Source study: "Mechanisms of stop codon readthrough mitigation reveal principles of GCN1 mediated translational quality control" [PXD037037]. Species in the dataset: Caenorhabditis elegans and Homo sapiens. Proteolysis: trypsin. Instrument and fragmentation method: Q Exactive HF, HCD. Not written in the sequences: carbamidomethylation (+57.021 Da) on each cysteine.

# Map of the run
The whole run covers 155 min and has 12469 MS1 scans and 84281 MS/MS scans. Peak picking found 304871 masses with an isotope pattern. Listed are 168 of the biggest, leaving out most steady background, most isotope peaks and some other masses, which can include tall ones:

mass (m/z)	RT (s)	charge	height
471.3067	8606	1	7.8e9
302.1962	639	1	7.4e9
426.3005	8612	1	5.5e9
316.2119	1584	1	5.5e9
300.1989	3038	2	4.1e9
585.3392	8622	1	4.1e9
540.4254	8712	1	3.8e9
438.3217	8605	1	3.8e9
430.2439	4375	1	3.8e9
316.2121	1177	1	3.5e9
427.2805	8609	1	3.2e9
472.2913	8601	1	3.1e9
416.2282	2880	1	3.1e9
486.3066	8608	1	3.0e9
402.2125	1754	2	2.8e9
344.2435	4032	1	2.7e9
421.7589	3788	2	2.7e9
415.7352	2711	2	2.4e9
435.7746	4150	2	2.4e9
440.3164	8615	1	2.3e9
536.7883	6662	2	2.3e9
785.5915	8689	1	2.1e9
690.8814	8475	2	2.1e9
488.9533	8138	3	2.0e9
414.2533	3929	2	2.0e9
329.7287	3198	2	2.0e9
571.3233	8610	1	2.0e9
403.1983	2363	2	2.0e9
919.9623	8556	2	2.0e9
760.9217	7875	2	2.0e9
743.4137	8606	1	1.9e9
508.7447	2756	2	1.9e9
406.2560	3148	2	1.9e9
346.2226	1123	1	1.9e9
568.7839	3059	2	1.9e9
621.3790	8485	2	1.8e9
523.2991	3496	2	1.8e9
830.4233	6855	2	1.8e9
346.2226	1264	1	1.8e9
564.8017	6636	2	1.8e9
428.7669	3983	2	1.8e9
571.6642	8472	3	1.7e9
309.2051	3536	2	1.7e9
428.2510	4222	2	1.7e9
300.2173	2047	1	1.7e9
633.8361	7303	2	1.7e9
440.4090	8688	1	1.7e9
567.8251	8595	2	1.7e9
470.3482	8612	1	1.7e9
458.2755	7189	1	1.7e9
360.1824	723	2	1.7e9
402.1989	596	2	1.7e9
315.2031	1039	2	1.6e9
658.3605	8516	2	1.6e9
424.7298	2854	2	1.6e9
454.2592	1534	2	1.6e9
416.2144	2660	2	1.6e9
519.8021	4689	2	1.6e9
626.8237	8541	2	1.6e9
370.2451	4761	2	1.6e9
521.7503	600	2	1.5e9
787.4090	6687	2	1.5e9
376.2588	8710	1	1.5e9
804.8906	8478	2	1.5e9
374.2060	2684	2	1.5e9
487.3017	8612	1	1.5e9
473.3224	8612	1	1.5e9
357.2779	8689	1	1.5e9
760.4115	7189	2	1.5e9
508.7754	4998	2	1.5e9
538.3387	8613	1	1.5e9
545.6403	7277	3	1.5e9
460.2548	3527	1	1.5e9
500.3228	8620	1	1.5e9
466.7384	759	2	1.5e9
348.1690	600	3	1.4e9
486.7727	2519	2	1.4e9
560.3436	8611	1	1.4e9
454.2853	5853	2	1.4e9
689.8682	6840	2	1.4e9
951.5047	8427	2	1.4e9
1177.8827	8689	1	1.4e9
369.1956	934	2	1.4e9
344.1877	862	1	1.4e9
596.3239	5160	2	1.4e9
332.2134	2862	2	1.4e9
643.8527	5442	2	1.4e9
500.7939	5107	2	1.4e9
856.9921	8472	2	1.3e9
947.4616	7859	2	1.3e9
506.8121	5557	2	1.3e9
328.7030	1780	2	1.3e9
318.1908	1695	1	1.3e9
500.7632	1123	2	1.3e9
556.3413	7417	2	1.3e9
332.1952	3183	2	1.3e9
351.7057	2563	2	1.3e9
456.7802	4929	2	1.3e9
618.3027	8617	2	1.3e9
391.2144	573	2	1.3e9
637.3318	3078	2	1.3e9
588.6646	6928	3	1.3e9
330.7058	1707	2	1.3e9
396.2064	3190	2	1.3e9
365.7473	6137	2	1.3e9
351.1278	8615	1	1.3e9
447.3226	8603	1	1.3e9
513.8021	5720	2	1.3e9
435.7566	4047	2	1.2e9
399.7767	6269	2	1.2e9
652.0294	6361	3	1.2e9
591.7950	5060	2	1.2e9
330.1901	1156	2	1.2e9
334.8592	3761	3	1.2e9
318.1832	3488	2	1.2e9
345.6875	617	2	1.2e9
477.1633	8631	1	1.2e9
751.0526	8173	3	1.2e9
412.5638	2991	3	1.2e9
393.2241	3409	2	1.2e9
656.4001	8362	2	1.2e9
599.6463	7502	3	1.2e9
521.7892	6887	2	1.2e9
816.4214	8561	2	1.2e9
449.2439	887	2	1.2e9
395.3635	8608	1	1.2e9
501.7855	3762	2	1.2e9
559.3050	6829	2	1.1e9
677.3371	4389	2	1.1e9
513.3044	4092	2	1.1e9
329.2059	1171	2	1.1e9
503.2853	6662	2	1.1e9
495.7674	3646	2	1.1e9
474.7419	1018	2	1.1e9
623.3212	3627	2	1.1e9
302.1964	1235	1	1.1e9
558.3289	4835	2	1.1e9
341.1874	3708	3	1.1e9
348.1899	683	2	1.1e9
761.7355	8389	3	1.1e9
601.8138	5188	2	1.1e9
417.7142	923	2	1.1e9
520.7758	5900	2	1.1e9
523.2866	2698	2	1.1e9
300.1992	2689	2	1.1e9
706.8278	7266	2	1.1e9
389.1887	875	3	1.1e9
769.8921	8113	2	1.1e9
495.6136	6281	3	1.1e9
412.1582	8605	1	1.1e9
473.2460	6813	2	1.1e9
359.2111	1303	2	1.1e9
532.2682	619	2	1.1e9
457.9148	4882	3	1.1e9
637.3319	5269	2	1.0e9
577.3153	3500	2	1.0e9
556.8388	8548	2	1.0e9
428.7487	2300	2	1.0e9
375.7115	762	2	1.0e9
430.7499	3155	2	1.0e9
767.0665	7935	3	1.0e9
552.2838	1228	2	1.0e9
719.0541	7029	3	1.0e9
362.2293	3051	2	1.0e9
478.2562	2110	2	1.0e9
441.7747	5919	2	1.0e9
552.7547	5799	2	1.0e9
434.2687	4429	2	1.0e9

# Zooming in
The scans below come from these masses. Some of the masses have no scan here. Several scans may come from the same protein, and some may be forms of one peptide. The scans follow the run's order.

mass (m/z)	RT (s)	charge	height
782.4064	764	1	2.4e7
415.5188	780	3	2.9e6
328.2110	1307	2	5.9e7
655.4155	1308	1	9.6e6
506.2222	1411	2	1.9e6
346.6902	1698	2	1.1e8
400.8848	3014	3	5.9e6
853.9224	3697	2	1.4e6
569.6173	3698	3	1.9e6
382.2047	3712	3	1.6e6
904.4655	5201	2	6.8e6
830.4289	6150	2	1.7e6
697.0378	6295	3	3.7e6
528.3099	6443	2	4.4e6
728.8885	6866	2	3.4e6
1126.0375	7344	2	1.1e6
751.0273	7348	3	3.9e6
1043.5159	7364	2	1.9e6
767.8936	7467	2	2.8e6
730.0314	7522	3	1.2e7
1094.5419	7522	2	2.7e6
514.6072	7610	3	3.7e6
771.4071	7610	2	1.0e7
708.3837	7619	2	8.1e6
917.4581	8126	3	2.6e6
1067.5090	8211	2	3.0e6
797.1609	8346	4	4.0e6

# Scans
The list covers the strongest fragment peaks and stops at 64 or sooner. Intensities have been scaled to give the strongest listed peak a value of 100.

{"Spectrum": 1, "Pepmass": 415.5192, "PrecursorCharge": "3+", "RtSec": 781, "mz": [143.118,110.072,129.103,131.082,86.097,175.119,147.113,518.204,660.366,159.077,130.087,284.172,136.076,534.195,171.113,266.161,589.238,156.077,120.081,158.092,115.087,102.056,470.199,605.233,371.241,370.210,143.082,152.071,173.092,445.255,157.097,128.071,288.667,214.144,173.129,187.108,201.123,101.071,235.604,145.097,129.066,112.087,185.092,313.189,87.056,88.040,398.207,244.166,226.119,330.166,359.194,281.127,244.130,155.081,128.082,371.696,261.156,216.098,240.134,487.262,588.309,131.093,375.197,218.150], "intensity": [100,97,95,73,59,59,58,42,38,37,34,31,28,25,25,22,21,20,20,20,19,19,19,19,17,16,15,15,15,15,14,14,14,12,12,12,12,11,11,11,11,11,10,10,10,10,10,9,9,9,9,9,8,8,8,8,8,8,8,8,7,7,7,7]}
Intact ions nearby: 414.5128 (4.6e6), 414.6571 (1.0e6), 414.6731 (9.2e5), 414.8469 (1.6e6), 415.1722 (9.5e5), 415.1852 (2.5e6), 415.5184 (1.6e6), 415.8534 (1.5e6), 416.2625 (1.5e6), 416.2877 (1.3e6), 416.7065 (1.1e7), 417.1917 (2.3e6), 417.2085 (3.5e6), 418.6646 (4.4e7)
Ion assignments: 129.103 y1-H2O, 131.082 a2, 147.113 y1, 159.077 b2, 130.087 y1-NH3, 136.076 imm. Y, 102.056 imm. E, 201.123 y2-NH3, 87.056 imm. N, 218.150 y2
Peptide call: SAMENSYGWAK selected as M+1 - 40%

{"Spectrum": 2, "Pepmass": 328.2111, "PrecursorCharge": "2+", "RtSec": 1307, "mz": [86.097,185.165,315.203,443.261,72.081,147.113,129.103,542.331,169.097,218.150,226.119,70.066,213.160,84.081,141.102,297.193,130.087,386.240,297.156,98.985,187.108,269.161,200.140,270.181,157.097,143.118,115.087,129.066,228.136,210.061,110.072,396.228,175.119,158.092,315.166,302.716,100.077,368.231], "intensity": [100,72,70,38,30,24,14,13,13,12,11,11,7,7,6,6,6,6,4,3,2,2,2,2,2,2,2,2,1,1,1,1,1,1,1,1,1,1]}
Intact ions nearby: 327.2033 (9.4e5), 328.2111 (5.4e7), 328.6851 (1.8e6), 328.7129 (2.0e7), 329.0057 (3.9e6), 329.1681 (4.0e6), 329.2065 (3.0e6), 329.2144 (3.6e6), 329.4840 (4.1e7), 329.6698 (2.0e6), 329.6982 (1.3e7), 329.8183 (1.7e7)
Ion assignments: 86.097 imm. L/I, 185.165 a2, 315.203 y3, 443.261 y5, 72.081 imm. V, 147.113 y1, 129.103 y1-H2O, 542.331 y6, 169.097 internal AP, 218.150 y2, 226.119 internal GAP, 70.066 imm. P, 213.160 b2, 84.081 imm. K-NH3, 141.102 internal AP-CO, 297.193 y3-H2O, 130.087 y1-NH3, 386.240 y4, 297.156 internal GAPA, 200.140 y2-H2O, 270.181 b3, 157.097 internal VG, 129.066 internal GA, 228.136 internal VGA, 368.231 y4-H2O
Peptide call: LVGAPAK - 99%

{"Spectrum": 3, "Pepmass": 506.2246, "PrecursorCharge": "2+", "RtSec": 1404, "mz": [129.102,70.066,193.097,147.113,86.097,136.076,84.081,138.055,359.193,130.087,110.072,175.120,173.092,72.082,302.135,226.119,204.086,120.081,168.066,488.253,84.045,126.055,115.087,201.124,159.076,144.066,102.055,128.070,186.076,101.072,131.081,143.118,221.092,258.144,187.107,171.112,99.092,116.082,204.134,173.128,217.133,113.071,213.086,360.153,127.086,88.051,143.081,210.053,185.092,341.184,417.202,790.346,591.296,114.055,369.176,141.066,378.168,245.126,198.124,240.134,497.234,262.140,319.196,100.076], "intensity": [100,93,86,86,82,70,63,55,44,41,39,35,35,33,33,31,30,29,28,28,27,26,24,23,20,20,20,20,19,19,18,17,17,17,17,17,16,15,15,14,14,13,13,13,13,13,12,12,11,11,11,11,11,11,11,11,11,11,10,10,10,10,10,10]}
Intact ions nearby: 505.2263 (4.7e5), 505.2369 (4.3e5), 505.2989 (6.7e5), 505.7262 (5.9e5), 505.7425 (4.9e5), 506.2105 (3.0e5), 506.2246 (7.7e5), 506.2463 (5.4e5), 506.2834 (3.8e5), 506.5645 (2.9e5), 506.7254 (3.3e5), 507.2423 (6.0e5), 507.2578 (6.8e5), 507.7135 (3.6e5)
Ion assignments: no ion series assigned
Peptide call: no confident match

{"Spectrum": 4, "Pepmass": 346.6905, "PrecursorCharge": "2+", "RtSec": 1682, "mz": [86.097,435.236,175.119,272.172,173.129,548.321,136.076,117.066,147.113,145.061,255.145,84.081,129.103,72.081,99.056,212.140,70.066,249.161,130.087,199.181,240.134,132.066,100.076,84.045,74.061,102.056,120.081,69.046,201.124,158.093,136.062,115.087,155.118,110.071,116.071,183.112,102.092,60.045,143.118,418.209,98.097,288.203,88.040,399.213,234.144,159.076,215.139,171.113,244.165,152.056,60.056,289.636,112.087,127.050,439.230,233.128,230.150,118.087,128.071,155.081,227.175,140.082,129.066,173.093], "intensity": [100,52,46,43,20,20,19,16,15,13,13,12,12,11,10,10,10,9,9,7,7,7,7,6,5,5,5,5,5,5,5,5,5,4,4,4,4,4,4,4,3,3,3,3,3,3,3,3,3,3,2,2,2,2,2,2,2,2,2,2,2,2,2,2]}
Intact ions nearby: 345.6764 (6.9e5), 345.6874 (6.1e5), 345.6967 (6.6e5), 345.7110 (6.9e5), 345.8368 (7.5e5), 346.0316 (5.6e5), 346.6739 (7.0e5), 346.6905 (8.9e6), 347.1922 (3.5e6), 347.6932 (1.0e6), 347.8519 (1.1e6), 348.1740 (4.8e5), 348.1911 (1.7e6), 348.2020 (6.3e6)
Ion assignments: no ion series assigned
Peptide call: none found

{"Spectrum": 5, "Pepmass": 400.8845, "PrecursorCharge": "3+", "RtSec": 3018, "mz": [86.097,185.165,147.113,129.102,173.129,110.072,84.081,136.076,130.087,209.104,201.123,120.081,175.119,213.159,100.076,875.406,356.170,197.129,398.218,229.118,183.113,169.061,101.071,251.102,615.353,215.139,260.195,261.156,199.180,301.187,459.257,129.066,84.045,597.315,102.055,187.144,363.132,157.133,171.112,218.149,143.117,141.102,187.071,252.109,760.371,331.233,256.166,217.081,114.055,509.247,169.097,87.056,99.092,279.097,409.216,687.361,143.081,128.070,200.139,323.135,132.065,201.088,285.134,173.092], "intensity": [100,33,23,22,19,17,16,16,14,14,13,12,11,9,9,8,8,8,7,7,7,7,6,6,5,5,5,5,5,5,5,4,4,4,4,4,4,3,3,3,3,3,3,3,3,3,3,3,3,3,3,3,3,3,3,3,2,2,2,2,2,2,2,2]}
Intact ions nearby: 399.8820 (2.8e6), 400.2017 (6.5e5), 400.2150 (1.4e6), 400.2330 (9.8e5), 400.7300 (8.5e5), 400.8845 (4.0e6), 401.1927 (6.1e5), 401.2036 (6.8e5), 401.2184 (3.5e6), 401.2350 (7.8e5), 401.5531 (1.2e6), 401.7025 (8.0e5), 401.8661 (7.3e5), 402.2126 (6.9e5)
Ion assignments: 86.097 imm. L/I, 185.165 a2, 147.113 y1, 129.102 y1-H2O, 110.072 imm. H, 84.081 imm. K-NH3, 136.076 imm. Y, 130.087 y1-NH3, 201.123 internal ID-CO, 213.159 b2, 875.406 y7, 398.218 y3, 229.118 internal ID, 101.071 imm. Q, 251.102 internal DY-CO, 261.156 y2, 84.045 imm. Q-NH3, 597.315 y5, 252.109 internal HN, 760.371 y6, 509.247 y4-NH3, 87.056 imm. N, 279.097 internal DY
Peptide call: LVIDYAQHNK - 99%

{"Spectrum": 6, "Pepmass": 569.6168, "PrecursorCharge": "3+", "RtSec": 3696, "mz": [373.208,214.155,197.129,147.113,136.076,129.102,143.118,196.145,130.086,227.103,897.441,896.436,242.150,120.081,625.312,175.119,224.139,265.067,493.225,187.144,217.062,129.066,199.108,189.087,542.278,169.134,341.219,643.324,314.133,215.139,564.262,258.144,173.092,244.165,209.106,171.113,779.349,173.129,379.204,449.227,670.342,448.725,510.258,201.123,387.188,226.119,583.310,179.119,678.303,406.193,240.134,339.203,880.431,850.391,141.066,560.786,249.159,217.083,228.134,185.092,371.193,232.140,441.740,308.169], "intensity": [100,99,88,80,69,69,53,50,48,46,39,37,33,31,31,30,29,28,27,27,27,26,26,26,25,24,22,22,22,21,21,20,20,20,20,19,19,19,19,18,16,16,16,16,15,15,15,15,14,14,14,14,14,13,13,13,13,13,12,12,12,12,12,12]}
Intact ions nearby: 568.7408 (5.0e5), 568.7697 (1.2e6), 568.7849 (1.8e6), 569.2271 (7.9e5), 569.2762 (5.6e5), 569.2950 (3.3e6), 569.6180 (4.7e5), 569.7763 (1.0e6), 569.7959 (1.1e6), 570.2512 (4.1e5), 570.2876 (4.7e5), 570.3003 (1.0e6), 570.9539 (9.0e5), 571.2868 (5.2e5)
Ion assignments: 147.113 y1, 136.076 imm. Y, 129.102 y1-H2O, 130.086 y1-NH3, 242.150 internal AGL, 625.312 b6-H2O, 493.225 y5, 542.278 b5, 643.324 b6, 564.262 y6, 209.106 b2, 779.349 y8, 379.204 b4, 678.303 y7, 406.193 y4, 850.391 y9
Peptide call: HAGLYTLTATNASGSDK - 99%

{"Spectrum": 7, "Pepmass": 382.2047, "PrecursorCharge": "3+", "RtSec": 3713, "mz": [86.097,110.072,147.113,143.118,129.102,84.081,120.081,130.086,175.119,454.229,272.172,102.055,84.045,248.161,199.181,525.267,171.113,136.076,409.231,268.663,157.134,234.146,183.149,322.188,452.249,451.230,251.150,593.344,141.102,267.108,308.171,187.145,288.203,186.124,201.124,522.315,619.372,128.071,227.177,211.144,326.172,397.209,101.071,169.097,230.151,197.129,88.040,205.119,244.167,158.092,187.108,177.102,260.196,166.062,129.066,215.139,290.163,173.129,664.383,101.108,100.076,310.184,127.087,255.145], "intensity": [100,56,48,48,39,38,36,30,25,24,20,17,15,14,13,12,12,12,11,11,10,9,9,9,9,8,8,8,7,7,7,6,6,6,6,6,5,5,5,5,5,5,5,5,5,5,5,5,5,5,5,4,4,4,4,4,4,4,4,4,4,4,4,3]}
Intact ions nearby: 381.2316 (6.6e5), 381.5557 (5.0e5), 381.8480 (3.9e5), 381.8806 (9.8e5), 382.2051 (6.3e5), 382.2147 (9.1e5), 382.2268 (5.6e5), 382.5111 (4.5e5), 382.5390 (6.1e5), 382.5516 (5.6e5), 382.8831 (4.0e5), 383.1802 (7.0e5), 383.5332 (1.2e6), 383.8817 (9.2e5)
Ion assignments: 86.097 imm. L/I, 110.072 imm. H, 147.113 y1, 129.102 y1-H2O, 84.081 imm. K-NH3, 120.081 imm. F, 130.086 y1-NH3, 102.055 imm. E, 84.045 imm. E-H2O, 248.161 y2, 157.134 a2, 322.188 b3, 452.249 y4, 451.230 b4, 230.151 y2-H2O, 101.108 imm. K
Peptide call: AIHELEGFTK - 95%

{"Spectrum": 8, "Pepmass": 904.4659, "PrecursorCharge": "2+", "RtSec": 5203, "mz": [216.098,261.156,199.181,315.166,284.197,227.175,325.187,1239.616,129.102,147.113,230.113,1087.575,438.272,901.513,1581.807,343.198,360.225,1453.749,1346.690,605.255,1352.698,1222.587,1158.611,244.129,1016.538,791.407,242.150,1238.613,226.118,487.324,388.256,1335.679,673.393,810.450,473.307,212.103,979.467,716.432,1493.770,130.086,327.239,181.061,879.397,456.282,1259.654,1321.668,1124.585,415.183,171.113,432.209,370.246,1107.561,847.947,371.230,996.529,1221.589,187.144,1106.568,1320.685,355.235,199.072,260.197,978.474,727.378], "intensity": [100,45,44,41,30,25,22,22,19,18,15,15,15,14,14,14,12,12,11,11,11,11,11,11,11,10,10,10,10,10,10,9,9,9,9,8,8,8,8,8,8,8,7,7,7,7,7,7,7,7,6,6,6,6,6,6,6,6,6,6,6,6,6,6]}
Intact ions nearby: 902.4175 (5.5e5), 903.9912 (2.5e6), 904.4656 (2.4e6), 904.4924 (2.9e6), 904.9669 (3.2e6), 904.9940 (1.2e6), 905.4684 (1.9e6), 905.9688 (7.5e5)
Ion assignments: 216.098 b2, 315.166 b3, 129.102 y1-H2O, 147.113 y1, 1087.575 y10, 901.513 y8, 1346.690 y13, 1158.611 y11, 244.129 internal TAA, 1016.538 y9, 226.118 internal TAA-H2O, 487.324 y4, 388.256 y3, 716.432 y6, 1493.770 y14, 130.086 y1-NH3, 1259.654 y12, 370.246 y3-H2O, 371.230 y3-NH3, 199.072 b2-NH3, 260.197 y2
Peptide call: SQVFSTAADGQTQVQIK - 99%

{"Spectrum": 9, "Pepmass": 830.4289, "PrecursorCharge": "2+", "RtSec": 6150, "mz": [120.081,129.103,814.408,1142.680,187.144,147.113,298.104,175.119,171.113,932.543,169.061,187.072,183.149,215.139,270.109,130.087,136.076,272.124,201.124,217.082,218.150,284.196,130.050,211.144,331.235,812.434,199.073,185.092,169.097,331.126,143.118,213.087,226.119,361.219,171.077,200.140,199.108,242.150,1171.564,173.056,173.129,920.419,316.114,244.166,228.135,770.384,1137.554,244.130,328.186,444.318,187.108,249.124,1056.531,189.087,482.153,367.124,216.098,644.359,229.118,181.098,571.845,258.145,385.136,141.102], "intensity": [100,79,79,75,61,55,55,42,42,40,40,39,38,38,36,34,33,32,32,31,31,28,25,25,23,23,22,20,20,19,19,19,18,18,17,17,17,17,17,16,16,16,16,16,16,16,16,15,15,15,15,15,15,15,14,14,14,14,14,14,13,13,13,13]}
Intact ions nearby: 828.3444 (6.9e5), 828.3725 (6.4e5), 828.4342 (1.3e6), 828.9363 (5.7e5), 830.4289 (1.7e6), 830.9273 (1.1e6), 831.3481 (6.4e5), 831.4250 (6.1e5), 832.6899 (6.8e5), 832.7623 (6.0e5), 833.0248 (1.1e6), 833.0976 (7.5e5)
Ion assignments: 129.103 y1-H2O, 1142.680 y11, 147.113 y1, 298.104 b3-H2O, 932.543 y9, 169.061 b2-H2O, 187.072 b2, 130.087 y1-NH3, 201.124 y2-NH3, 218.150 y2, 331.235 y3, 200.140 y2-H2O, 316.114 b3, 444.318 y4, 571.845 y11^2+, 385.136 b4-H2O
Peptide call: EGESDPLTTNTAILAK - 99%

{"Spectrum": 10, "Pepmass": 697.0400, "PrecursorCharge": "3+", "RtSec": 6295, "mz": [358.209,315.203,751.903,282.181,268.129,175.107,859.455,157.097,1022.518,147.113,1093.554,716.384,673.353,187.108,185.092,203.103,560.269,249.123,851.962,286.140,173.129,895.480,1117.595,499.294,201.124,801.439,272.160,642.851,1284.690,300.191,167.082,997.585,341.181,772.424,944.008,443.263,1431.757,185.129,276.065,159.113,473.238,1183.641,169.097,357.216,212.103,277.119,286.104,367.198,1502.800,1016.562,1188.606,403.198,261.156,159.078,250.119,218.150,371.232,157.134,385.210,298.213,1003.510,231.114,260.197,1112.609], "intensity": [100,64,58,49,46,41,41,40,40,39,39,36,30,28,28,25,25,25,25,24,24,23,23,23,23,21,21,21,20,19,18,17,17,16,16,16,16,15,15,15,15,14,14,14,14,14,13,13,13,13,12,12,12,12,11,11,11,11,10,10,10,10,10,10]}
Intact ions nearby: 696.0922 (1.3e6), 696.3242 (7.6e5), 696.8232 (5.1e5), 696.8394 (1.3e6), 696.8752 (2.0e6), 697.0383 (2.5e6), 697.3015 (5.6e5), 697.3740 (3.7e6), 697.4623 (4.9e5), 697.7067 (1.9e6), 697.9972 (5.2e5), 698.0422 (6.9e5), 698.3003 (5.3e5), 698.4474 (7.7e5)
Compared with scan 2, the neutral mass is about 1433.69 Da heavier. Shared peaks include that scan's y1, y2, y3 and y5.
Ion assignments: 315.203 y3, 751.903 y15^2+, 268.129 internal TPS-H2O, 175.107 a2, 147.113 y1, 716.384 y14^2+, 185.092 b2-H2O, 203.103 b2, 851.962 y17^2+, 286.140 internal TPS, 895.480 y18^2+, 499.294 y10^2+, 201.124 y2-NH3, 801.439 y16^2+, 272.160 a3, 642.851 y13^2+, 1284.690 y13, 997.585 y10, 944.008 y19^2+, 443.263 y5, 1431.757 y14, 1183.641 y12, 1502.800 y15, 218.150 y2, 385.210 internal PSTV, 1112.609 y11
Peptide call: TTPSTVAFTADGERLVGAPAK - 99%

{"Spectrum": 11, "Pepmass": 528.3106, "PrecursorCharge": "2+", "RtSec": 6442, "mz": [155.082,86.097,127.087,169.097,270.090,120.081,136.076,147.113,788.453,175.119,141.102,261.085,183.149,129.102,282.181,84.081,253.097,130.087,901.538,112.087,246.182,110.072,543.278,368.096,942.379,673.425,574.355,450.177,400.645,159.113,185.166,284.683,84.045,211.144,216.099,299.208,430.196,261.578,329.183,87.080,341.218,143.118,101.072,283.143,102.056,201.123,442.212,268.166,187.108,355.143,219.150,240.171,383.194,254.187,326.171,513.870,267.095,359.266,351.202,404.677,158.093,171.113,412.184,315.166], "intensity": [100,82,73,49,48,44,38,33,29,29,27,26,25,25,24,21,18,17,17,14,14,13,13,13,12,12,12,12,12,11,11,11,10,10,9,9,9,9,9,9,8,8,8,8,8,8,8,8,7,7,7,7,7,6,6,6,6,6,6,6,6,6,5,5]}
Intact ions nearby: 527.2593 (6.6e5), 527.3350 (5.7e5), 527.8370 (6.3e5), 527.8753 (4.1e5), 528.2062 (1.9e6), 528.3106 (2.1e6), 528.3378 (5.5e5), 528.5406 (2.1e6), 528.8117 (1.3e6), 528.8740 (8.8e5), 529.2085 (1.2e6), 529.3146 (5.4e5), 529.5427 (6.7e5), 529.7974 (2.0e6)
Ion assignments: 155.082 b2, 86.097 imm. L/I, 127.087 a2, 147.113 y1, 788.453 y7, 129.102 y1-H2O, 84.081 imm. K-NH3, 130.087 y1-NH3, 901.538 y8, 246.182 y2, 673.425 y6, 574.355 y5, 430.196 internal DVTN, 329.183 internal TNI, 268.166 b3, 240.171 a3, 383.194 b4, 326.171 internal PLD, 359.266 y3, 315.166 internal VTN
Peptide call: GPLDVTNIVK - 99%

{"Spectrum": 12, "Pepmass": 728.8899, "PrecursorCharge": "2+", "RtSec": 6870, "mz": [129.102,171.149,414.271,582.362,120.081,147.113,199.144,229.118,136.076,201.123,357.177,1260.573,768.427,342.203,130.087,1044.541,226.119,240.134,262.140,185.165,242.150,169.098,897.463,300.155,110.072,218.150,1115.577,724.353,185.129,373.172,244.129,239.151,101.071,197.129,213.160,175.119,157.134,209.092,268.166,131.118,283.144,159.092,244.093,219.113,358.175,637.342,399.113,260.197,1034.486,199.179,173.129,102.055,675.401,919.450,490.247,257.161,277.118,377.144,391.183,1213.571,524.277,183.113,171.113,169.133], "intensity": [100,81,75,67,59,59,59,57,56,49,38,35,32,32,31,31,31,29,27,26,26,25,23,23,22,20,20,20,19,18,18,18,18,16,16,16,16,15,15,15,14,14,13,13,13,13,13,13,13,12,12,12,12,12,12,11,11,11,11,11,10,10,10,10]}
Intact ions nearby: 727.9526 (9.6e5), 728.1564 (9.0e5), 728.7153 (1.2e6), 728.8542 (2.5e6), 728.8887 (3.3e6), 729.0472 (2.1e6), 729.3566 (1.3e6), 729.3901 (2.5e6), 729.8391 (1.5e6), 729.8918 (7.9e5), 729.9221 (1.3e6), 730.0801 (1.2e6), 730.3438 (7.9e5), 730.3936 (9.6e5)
Ion assignments: 129.102 y1-H2O, 414.271 y4, 582.362 y6, 120.081 imm. F, 147.113 y1, 229.118 b2, 201.123 a2, 768.427 y8, 342.203 b3, 130.087 y1-NH3, 1044.541 y10, 897.463 y9, 300.155 internal DIA, 218.150 y2, 1115.577 y11, 268.166 internal APV, 102.055 imm. E
Peptide call: LDIAFEGEPAPVAK - 99%
Likely co-fragmented peptide: DKNDFISFVEDK [z=2] - 244.129 b2, 262.140 y2, 358.175 b3, 391.183 y3, 724.353 y6, 1213.571 y10

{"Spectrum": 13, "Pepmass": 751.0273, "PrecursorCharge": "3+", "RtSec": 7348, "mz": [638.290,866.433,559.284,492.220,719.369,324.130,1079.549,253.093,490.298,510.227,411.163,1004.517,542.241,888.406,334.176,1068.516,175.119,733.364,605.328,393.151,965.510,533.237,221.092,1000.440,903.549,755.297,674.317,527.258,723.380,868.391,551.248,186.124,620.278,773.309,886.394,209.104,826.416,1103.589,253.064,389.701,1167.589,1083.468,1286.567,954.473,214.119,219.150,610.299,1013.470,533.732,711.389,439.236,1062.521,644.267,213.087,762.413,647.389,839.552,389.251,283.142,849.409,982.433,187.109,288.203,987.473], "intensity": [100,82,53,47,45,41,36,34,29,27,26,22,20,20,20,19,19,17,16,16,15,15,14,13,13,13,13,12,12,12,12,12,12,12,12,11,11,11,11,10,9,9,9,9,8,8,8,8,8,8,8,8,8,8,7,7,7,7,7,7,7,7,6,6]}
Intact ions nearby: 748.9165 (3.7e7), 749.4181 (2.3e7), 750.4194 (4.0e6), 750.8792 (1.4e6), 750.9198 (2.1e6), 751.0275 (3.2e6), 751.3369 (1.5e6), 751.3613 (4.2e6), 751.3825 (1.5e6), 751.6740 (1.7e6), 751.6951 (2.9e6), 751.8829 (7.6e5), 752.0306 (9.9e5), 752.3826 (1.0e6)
Ion assignments: 866.433 y7, 719.369 y6, 1079.549 y9, 490.298 y4, 542.241 b9-H2O^2+, 175.119 y1, 605.328 y5, 965.510 y8, 1000.440 b8, 755.297 b6-H2O, 868.391 b7-H2O, 551.248 b9^2+, 186.124 y3-H2O^2+, 773.309 b6, 886.394 b7, 1083.468 b9-H2O, 1286.567 b11, 1062.521 y9-NH3, 644.267 b5, 213.087 b2-H2O, 389.251 y3, 849.409 y7-NH3, 982.433 b17^2+, 288.203 y2
Peptide call: ETFEHELNTANVFNDTTIR - 99%

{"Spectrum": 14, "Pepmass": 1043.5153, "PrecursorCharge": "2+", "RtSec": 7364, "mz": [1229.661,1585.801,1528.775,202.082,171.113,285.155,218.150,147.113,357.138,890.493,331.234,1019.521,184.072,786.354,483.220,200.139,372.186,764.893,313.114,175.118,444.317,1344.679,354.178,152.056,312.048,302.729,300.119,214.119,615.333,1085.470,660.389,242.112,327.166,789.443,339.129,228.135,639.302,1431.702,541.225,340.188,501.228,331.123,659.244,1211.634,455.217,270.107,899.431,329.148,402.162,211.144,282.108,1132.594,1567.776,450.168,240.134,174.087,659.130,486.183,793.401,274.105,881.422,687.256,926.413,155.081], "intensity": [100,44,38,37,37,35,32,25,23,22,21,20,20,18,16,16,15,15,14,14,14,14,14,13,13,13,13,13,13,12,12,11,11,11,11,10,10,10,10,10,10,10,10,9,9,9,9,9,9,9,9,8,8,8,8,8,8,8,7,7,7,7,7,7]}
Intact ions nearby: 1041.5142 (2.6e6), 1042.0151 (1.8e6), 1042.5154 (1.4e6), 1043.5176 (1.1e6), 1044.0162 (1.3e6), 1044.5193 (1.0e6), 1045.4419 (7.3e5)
Ion assignments: 1229.661 y11, 1585.801 y15, 1528.775 y14, 202.082 internal NS, 171.113 b2, 285.155 b3, 218.150 y2, 147.113 y1, 357.138 internal GPSD, 890.493 y8, 331.234 y3, 1019.521 y9, 184.072 internal NS-H2O, 483.220 b5-H2O, 200.139 y2-H2O, 372.186 b4, 764.893 y14^2+, 313.114 internal NSE-H2O, 444.317 y4, 1344.679 y12, 354.178 b4-H2O, 300.119 internal PSD, 214.119 internal VN, 615.333 y11^2+, 660.389 y6, 242.112 internal GPS, 789.443 y7, 639.302 internal PSDPLE, 1431.702 y13, 541.225 b6-NH3, 340.188 internal PLE, 501.228 b5, 331.123 internal NSE, 1211.634 y11-H2O, 211.144 internal PL, 282.108 internal PSD-H2O, 1132.594 y10, 1567.776 y15-H2O, 174.087 internal NS-CO, 793.401 y15^2+, 274.105 internal SEG, 155.081 internal GP
Peptide call: AVNSEGPSDPLETETDILAK - 99%

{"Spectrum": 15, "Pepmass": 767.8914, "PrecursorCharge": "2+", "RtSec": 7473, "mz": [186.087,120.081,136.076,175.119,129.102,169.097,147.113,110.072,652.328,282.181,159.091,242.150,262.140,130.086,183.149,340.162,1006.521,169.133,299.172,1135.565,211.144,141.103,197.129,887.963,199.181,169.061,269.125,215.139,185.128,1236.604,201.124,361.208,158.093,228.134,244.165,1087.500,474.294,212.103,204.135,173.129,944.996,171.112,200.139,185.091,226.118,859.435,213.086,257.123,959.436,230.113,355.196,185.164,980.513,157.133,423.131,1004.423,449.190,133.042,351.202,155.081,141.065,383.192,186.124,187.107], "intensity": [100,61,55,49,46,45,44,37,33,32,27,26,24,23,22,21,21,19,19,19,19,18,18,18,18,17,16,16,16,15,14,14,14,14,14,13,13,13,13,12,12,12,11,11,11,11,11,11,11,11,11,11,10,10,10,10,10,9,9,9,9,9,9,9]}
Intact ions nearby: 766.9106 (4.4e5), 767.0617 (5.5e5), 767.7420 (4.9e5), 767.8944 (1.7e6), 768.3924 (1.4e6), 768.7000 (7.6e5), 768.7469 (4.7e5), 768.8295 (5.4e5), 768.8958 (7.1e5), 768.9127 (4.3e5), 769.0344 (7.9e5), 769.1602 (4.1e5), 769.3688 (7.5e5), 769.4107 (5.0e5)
Ion assignments: 186.087 b2, 120.081 imm. F, 129.102 y1-H2O, 147.113 y1, 262.140 y2, 130.086 y1-NH3, 1006.521 y8, 299.172 b3, 1135.565 y9, 169.061 b2-NH3, 1236.604 y10, 361.208 y3, 158.093 a2, 474.294 y4, 383.192 b4-NH3
Peptide call: ANLTEFEQQLVDK - 99%

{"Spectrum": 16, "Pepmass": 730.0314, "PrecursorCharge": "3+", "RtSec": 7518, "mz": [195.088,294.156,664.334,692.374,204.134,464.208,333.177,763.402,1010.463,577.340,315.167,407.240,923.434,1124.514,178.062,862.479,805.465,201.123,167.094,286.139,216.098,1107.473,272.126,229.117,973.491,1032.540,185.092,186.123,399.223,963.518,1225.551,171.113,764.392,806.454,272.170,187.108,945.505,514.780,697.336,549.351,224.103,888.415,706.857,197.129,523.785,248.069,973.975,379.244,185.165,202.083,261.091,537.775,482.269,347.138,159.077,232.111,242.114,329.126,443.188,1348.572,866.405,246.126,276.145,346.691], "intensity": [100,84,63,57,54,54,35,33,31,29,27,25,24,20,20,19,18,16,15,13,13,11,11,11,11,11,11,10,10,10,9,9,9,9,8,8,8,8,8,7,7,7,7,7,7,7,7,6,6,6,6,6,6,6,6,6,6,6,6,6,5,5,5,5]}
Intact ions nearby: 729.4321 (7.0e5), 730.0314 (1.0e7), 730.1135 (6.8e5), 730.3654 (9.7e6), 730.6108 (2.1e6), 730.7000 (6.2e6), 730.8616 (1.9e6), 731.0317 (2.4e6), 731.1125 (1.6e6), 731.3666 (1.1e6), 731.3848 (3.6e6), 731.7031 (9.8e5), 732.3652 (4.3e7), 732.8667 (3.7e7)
Ion assignments: 195.088 b2, 294.156 b3, 664.334 y6, 692.374 b7, 204.134 y2, 333.177 y3, 763.402 y7, 1010.463 y9, 577.340 b6, 315.167 y3-H2O, 407.240 b4, 923.434 y8, 1124.514 y10, 862.479 b9, 805.465 b8, 201.123 internal SI, 167.094 y3^2+, 286.139 internal GID, 216.098 internal TN, 1107.473 y10-NH3, 229.117 internal ID, 186.123 y2-H2O, 399.223 internal IGID, 963.518 b10, 1225.551 y11, 171.113 internal IG, 187.108 y2-NH3, 549.351 a6, 224.103 y4-NH3^2+, 523.785 b11-H2O^2+, 248.069 internal SC, 379.244 a4, 202.083 internal NS, 261.091 internal ME, 482.269 b10^2+, 347.138 internal SCV, 159.077 internal GT, 329.126 internal SCV-H2O, 276.145 b3-H2O, 346.691 b7^2+
Peptide call: GHVIGIDLGTTNSCVSIMEGK - 99%

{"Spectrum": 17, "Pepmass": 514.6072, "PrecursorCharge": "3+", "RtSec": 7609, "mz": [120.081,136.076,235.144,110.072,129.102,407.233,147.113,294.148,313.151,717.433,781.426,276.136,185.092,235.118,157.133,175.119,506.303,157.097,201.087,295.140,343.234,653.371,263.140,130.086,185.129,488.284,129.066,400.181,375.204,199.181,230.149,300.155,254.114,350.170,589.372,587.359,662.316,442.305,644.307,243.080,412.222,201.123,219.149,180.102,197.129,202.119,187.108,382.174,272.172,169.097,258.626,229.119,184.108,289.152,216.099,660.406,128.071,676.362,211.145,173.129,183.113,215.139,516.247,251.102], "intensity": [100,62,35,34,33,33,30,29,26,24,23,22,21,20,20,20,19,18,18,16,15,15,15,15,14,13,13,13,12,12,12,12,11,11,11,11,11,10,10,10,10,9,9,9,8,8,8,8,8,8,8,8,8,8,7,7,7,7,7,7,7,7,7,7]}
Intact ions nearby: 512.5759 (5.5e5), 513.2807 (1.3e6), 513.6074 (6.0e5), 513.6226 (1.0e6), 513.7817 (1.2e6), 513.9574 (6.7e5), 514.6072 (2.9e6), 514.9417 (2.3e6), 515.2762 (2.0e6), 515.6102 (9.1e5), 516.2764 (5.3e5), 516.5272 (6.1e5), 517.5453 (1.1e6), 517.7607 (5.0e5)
Ion assignments: 120.081 imm. F, 136.076 imm. Y, 235.144 a2, 129.102 y1-H2O, 407.233 y3, 147.113 y1, 294.148 y2, 313.151 internal PSQ, 717.433 y7-CH4SO, 781.426 y7, 276.136 y2-H2O, 506.303 y4, 295.140 internal PSQ-H2O, 343.234 y3-CH4SO, 653.371 y5, 263.140 b2, 130.086 y1-NH3, 400.181 internal SPSQ, 375.204 internal VGAF, 230.149 y2-CH4SO, 350.170 b3, 589.372 y5-CH4SO, 662.316 b6, 442.305 y4-CH4SO, 644.307 b6-H2O, 412.222 internal PSQV, 660.406 y6-CH4SO, 516.247 b5-H2O
Peptide call: VYSPSQVGAFVLM(ox)K - 99%

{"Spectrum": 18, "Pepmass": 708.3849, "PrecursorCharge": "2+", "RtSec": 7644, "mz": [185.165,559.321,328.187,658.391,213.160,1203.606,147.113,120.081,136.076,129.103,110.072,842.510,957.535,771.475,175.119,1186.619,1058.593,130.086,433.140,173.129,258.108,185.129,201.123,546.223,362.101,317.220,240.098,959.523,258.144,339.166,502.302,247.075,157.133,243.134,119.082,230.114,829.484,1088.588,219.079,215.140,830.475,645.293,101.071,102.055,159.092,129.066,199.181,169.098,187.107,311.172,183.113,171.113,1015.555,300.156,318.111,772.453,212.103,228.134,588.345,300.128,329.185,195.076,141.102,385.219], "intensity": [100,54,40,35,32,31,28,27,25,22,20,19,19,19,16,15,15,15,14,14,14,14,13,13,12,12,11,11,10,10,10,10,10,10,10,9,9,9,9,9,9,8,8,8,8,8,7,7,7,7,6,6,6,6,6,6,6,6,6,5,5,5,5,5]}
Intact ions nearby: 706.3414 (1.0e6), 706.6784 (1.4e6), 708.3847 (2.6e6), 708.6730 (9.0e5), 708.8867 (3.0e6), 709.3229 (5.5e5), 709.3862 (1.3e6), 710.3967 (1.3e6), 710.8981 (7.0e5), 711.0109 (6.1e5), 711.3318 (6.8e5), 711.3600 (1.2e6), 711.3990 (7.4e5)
Ion assignments: 185.165 a2, 559.321 y6, 328.187 b3, 658.391 y7, 213.160 b2, 1203.606 y12, 147.113 y1, 129.103 y1-H2O, 842.510 y9, 957.535 y10, 771.475 y8, 130.086 y1-NH3, 433.140 internal DMDA, 185.129 internal AL, 362.101 internal DMD, 317.220 y3, 502.302 y5, 247.075 internal DM, 157.133 internal AL-CO, 1088.588 y11, 219.079 internal DM-CO, 645.293 b6, 101.071 imm. Q, 171.113 internal GI, 300.156 internal DAL, 318.111 internal MDA
Peptide call: LVDMDALVGGQGIK - 99%
Likely co-fragmented peptide: EQVVEEIVSVAGR [z=2] - 175.119 y1, 258.108 b2, 588.345 y6, 830.475 y8, 959.523 y9, 1058.593 y10

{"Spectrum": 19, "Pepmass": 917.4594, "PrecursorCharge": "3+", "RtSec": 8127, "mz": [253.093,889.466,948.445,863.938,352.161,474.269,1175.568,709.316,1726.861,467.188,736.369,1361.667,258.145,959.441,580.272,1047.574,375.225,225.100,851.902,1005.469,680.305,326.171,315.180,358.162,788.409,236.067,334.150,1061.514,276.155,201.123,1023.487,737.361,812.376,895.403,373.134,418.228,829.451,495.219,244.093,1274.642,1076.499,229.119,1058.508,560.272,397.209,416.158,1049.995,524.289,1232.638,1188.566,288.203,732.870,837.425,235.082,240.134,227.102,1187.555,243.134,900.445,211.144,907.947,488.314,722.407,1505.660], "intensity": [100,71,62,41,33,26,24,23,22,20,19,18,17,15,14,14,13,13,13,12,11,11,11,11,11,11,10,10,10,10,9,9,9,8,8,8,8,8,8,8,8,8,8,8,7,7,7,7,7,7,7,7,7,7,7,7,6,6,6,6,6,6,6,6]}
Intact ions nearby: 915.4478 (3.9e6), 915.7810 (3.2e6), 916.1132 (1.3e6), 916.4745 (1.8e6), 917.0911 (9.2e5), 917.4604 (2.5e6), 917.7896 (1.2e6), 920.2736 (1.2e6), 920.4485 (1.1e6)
Ion assignments: 253.093 b2, 948.445 b18-NH3^2+, 863.938 y17^2+, 352.161 b3, 709.316 b6, 1726.861 y17, 467.188 b4, 258.145 y2-H2O, 580.272 b5, 1047.574 y9, 375.225 y3, 225.100 a2, 851.902 b16^2+, 1005.469 b8-H2O, 326.171 internal PID, 315.180 internal WK, 358.162 internal DLE, 334.150 b3-H2O, 276.155 y2, 201.123 internal DL-CO, 1023.487 b8, 895.403 b7, 495.219 internal PPAND, 229.119 internal DL, 560.272 internal PIDAY, 397.209 internal APID, 1049.995 b20^2+, 524.289 y9^2+, 235.082 b2-H2O, 243.134 internal LE, 211.144 internal PI, 722.407 y6
Peptide call: DHVDLEWKPPANDGGAPIDAYIVEK selected as M+1 - 99%

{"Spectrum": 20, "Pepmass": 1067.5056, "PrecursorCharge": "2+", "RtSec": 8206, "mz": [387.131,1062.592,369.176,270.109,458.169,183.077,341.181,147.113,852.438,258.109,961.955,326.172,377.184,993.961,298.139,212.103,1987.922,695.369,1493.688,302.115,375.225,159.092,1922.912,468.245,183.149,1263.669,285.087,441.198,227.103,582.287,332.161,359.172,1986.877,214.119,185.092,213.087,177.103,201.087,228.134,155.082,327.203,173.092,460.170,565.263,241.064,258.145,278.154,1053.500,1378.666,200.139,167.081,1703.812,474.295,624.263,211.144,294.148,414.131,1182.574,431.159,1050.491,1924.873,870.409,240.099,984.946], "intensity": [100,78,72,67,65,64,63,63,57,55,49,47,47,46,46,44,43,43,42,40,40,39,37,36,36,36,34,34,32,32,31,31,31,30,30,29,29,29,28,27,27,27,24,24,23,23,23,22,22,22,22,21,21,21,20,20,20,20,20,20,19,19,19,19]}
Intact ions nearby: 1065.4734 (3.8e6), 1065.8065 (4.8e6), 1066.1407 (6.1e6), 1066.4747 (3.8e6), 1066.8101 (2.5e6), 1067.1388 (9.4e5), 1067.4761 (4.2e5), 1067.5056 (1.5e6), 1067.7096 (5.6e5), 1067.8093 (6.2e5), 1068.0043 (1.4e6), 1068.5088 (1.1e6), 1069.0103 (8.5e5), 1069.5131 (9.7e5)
Ion assignments: 1062.592 y9, 147.113 y1, 852.438 y7, 326.172 internal PLD, 377.184 internal NYV, 1987.922 b18, 1493.688 y14, 302.115 b2, 375.225 y3, 159.092 imm. W, 1263.669 y12, 441.198 internal PLDD, 258.145 y2-H2O, 1378.666 y13, 474.295 y4, 431.159 b3
Peptide call: WDEPLDDGGSPITNYVVEK - 99%

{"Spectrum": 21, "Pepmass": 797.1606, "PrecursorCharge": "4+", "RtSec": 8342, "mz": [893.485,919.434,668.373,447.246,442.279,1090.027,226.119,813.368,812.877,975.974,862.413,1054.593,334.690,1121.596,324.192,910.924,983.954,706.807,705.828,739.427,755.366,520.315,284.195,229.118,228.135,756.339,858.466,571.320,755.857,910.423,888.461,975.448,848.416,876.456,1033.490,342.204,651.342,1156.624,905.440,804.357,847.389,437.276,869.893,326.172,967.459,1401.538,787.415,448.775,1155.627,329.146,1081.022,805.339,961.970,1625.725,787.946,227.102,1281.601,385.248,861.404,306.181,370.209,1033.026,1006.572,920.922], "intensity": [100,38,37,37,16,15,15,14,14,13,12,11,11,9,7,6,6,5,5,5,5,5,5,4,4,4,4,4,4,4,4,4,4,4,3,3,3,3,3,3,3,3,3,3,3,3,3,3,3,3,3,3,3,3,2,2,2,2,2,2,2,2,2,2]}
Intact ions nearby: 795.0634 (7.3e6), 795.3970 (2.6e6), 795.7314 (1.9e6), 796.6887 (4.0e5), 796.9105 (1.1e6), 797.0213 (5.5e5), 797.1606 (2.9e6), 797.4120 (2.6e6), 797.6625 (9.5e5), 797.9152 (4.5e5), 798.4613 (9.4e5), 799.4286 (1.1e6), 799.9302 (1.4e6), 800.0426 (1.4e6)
Ion assignments: 893.485 y9, 919.434 b17^2+, 668.373 y6, 447.246 y9^2+, 442.279 y4, 1090.027 b20^2+, 226.119 internal PGA, 812.877 b15^2+, 975.974 b18^2+, 862.413 b16^2+, 334.690 y6^2+, 1121.596 y11, 910.924 b17-NH3^2+, 705.828 b13^2+, 755.366 b14^2+, 284.195 b3, 229.118 internal EV, 228.135 internal NI, 571.320 y5, 910.423 b17-H2O^2+, 876.456 y9-NH3, 342.204 internal ILD, 651.342 y6-NH3, 804.357 b15-NH3^2+, 326.172 internal DIP, 967.459 b18-NH3^2+, 329.146 internal DVN, 1081.022 b20-H2O^2+, 227.102 internal PE, 1281.601 b12, 385.248 b4, 370.209 y7^2+, 1006.572 y10
Peptide call: IVATNESGKDEHEVDVNILDIPGAPEGPLR selected as M+1 - 99%

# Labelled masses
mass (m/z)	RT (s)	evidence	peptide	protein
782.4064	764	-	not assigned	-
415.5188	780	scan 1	SAMENSYGWAK selected as M+1 (only a guess)	-
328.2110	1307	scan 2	LVGAPAK	hsp-6
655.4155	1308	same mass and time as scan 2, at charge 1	LVGAPAK	hsp-6
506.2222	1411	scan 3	not assigned	-
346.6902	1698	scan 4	not assigned	-
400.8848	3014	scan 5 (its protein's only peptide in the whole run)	LVIDYAQHNK	vps-25 (rests on one peptide)
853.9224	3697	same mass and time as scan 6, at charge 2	HAGLYTLTATNASGSDK	unc-22
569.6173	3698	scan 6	HAGLYTLTATNASGSDK	unc-22
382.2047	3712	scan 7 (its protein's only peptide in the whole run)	AIHELEGFTK	bigr-1 (rests on one peptide)
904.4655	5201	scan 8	SQVFSTAADGQTQVQIK	hsp-6
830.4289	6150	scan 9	EGESDPLTTNTAILAK	unc-22
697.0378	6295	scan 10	TTPSTVAFTADGERLVGAPAK	hsp-6
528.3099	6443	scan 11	GPLDVTNIVK	unc-22
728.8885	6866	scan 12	LDIAFEGEPAPVAK	unc-22
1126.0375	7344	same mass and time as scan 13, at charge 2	ETFEHELNTANVFNDTTIR	vwa-8
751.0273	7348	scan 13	ETFEHELNTANVFNDTTIR	vwa-8
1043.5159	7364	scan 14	AVNSEGPSDPLETETDILAK	unc-22
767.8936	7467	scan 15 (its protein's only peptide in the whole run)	ANLTEFEQQLVDK	cdd-1 (rests on one peptide)
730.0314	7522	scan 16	GHVIGIDLGTTNSCVSIMEGK	hsp-6
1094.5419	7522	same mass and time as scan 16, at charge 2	GHVIGIDLGTTNSCVSIMEGK	hsp-6
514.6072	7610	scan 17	VYSPSQVGAFVLM(ox)K	hsp-6
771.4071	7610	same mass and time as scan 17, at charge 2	VYSPSQVGAFVLM(ox)K	hsp-6
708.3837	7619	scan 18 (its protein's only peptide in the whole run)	LVDMDALVGGQGIK	dab-1 (rests on one peptide)
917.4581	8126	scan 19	DHVDLEWKPPANDGGAPIDAYIVEK selected as M+1	unc-22
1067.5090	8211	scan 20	WDEPLDDGGSPITNYVVEK	unc-22
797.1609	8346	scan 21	IVATNESGKDEHEVDVNILDIPGAPEGPLR selected as M+1	unc-22

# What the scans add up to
- Scans 2, 8, 10, 16 and 17: 5 peptides of Heat shock protein hsp-6 (hsp-6, P11141). These scans cover residues 31-51, 64-84, 138-151 and 448-464 of its 657 residues.
- Scans 6, 9, 11, 12, 14, 19, 20 and 21: 8 peptides of Twitchin (unc-22, Q23551). These scans cover residues 2453-2469, 2559-2574, 2847-2866, 3368-3377, 3637-3666, 3679-3697, 3771-3795 and 3877-3890 of its 7158 residues.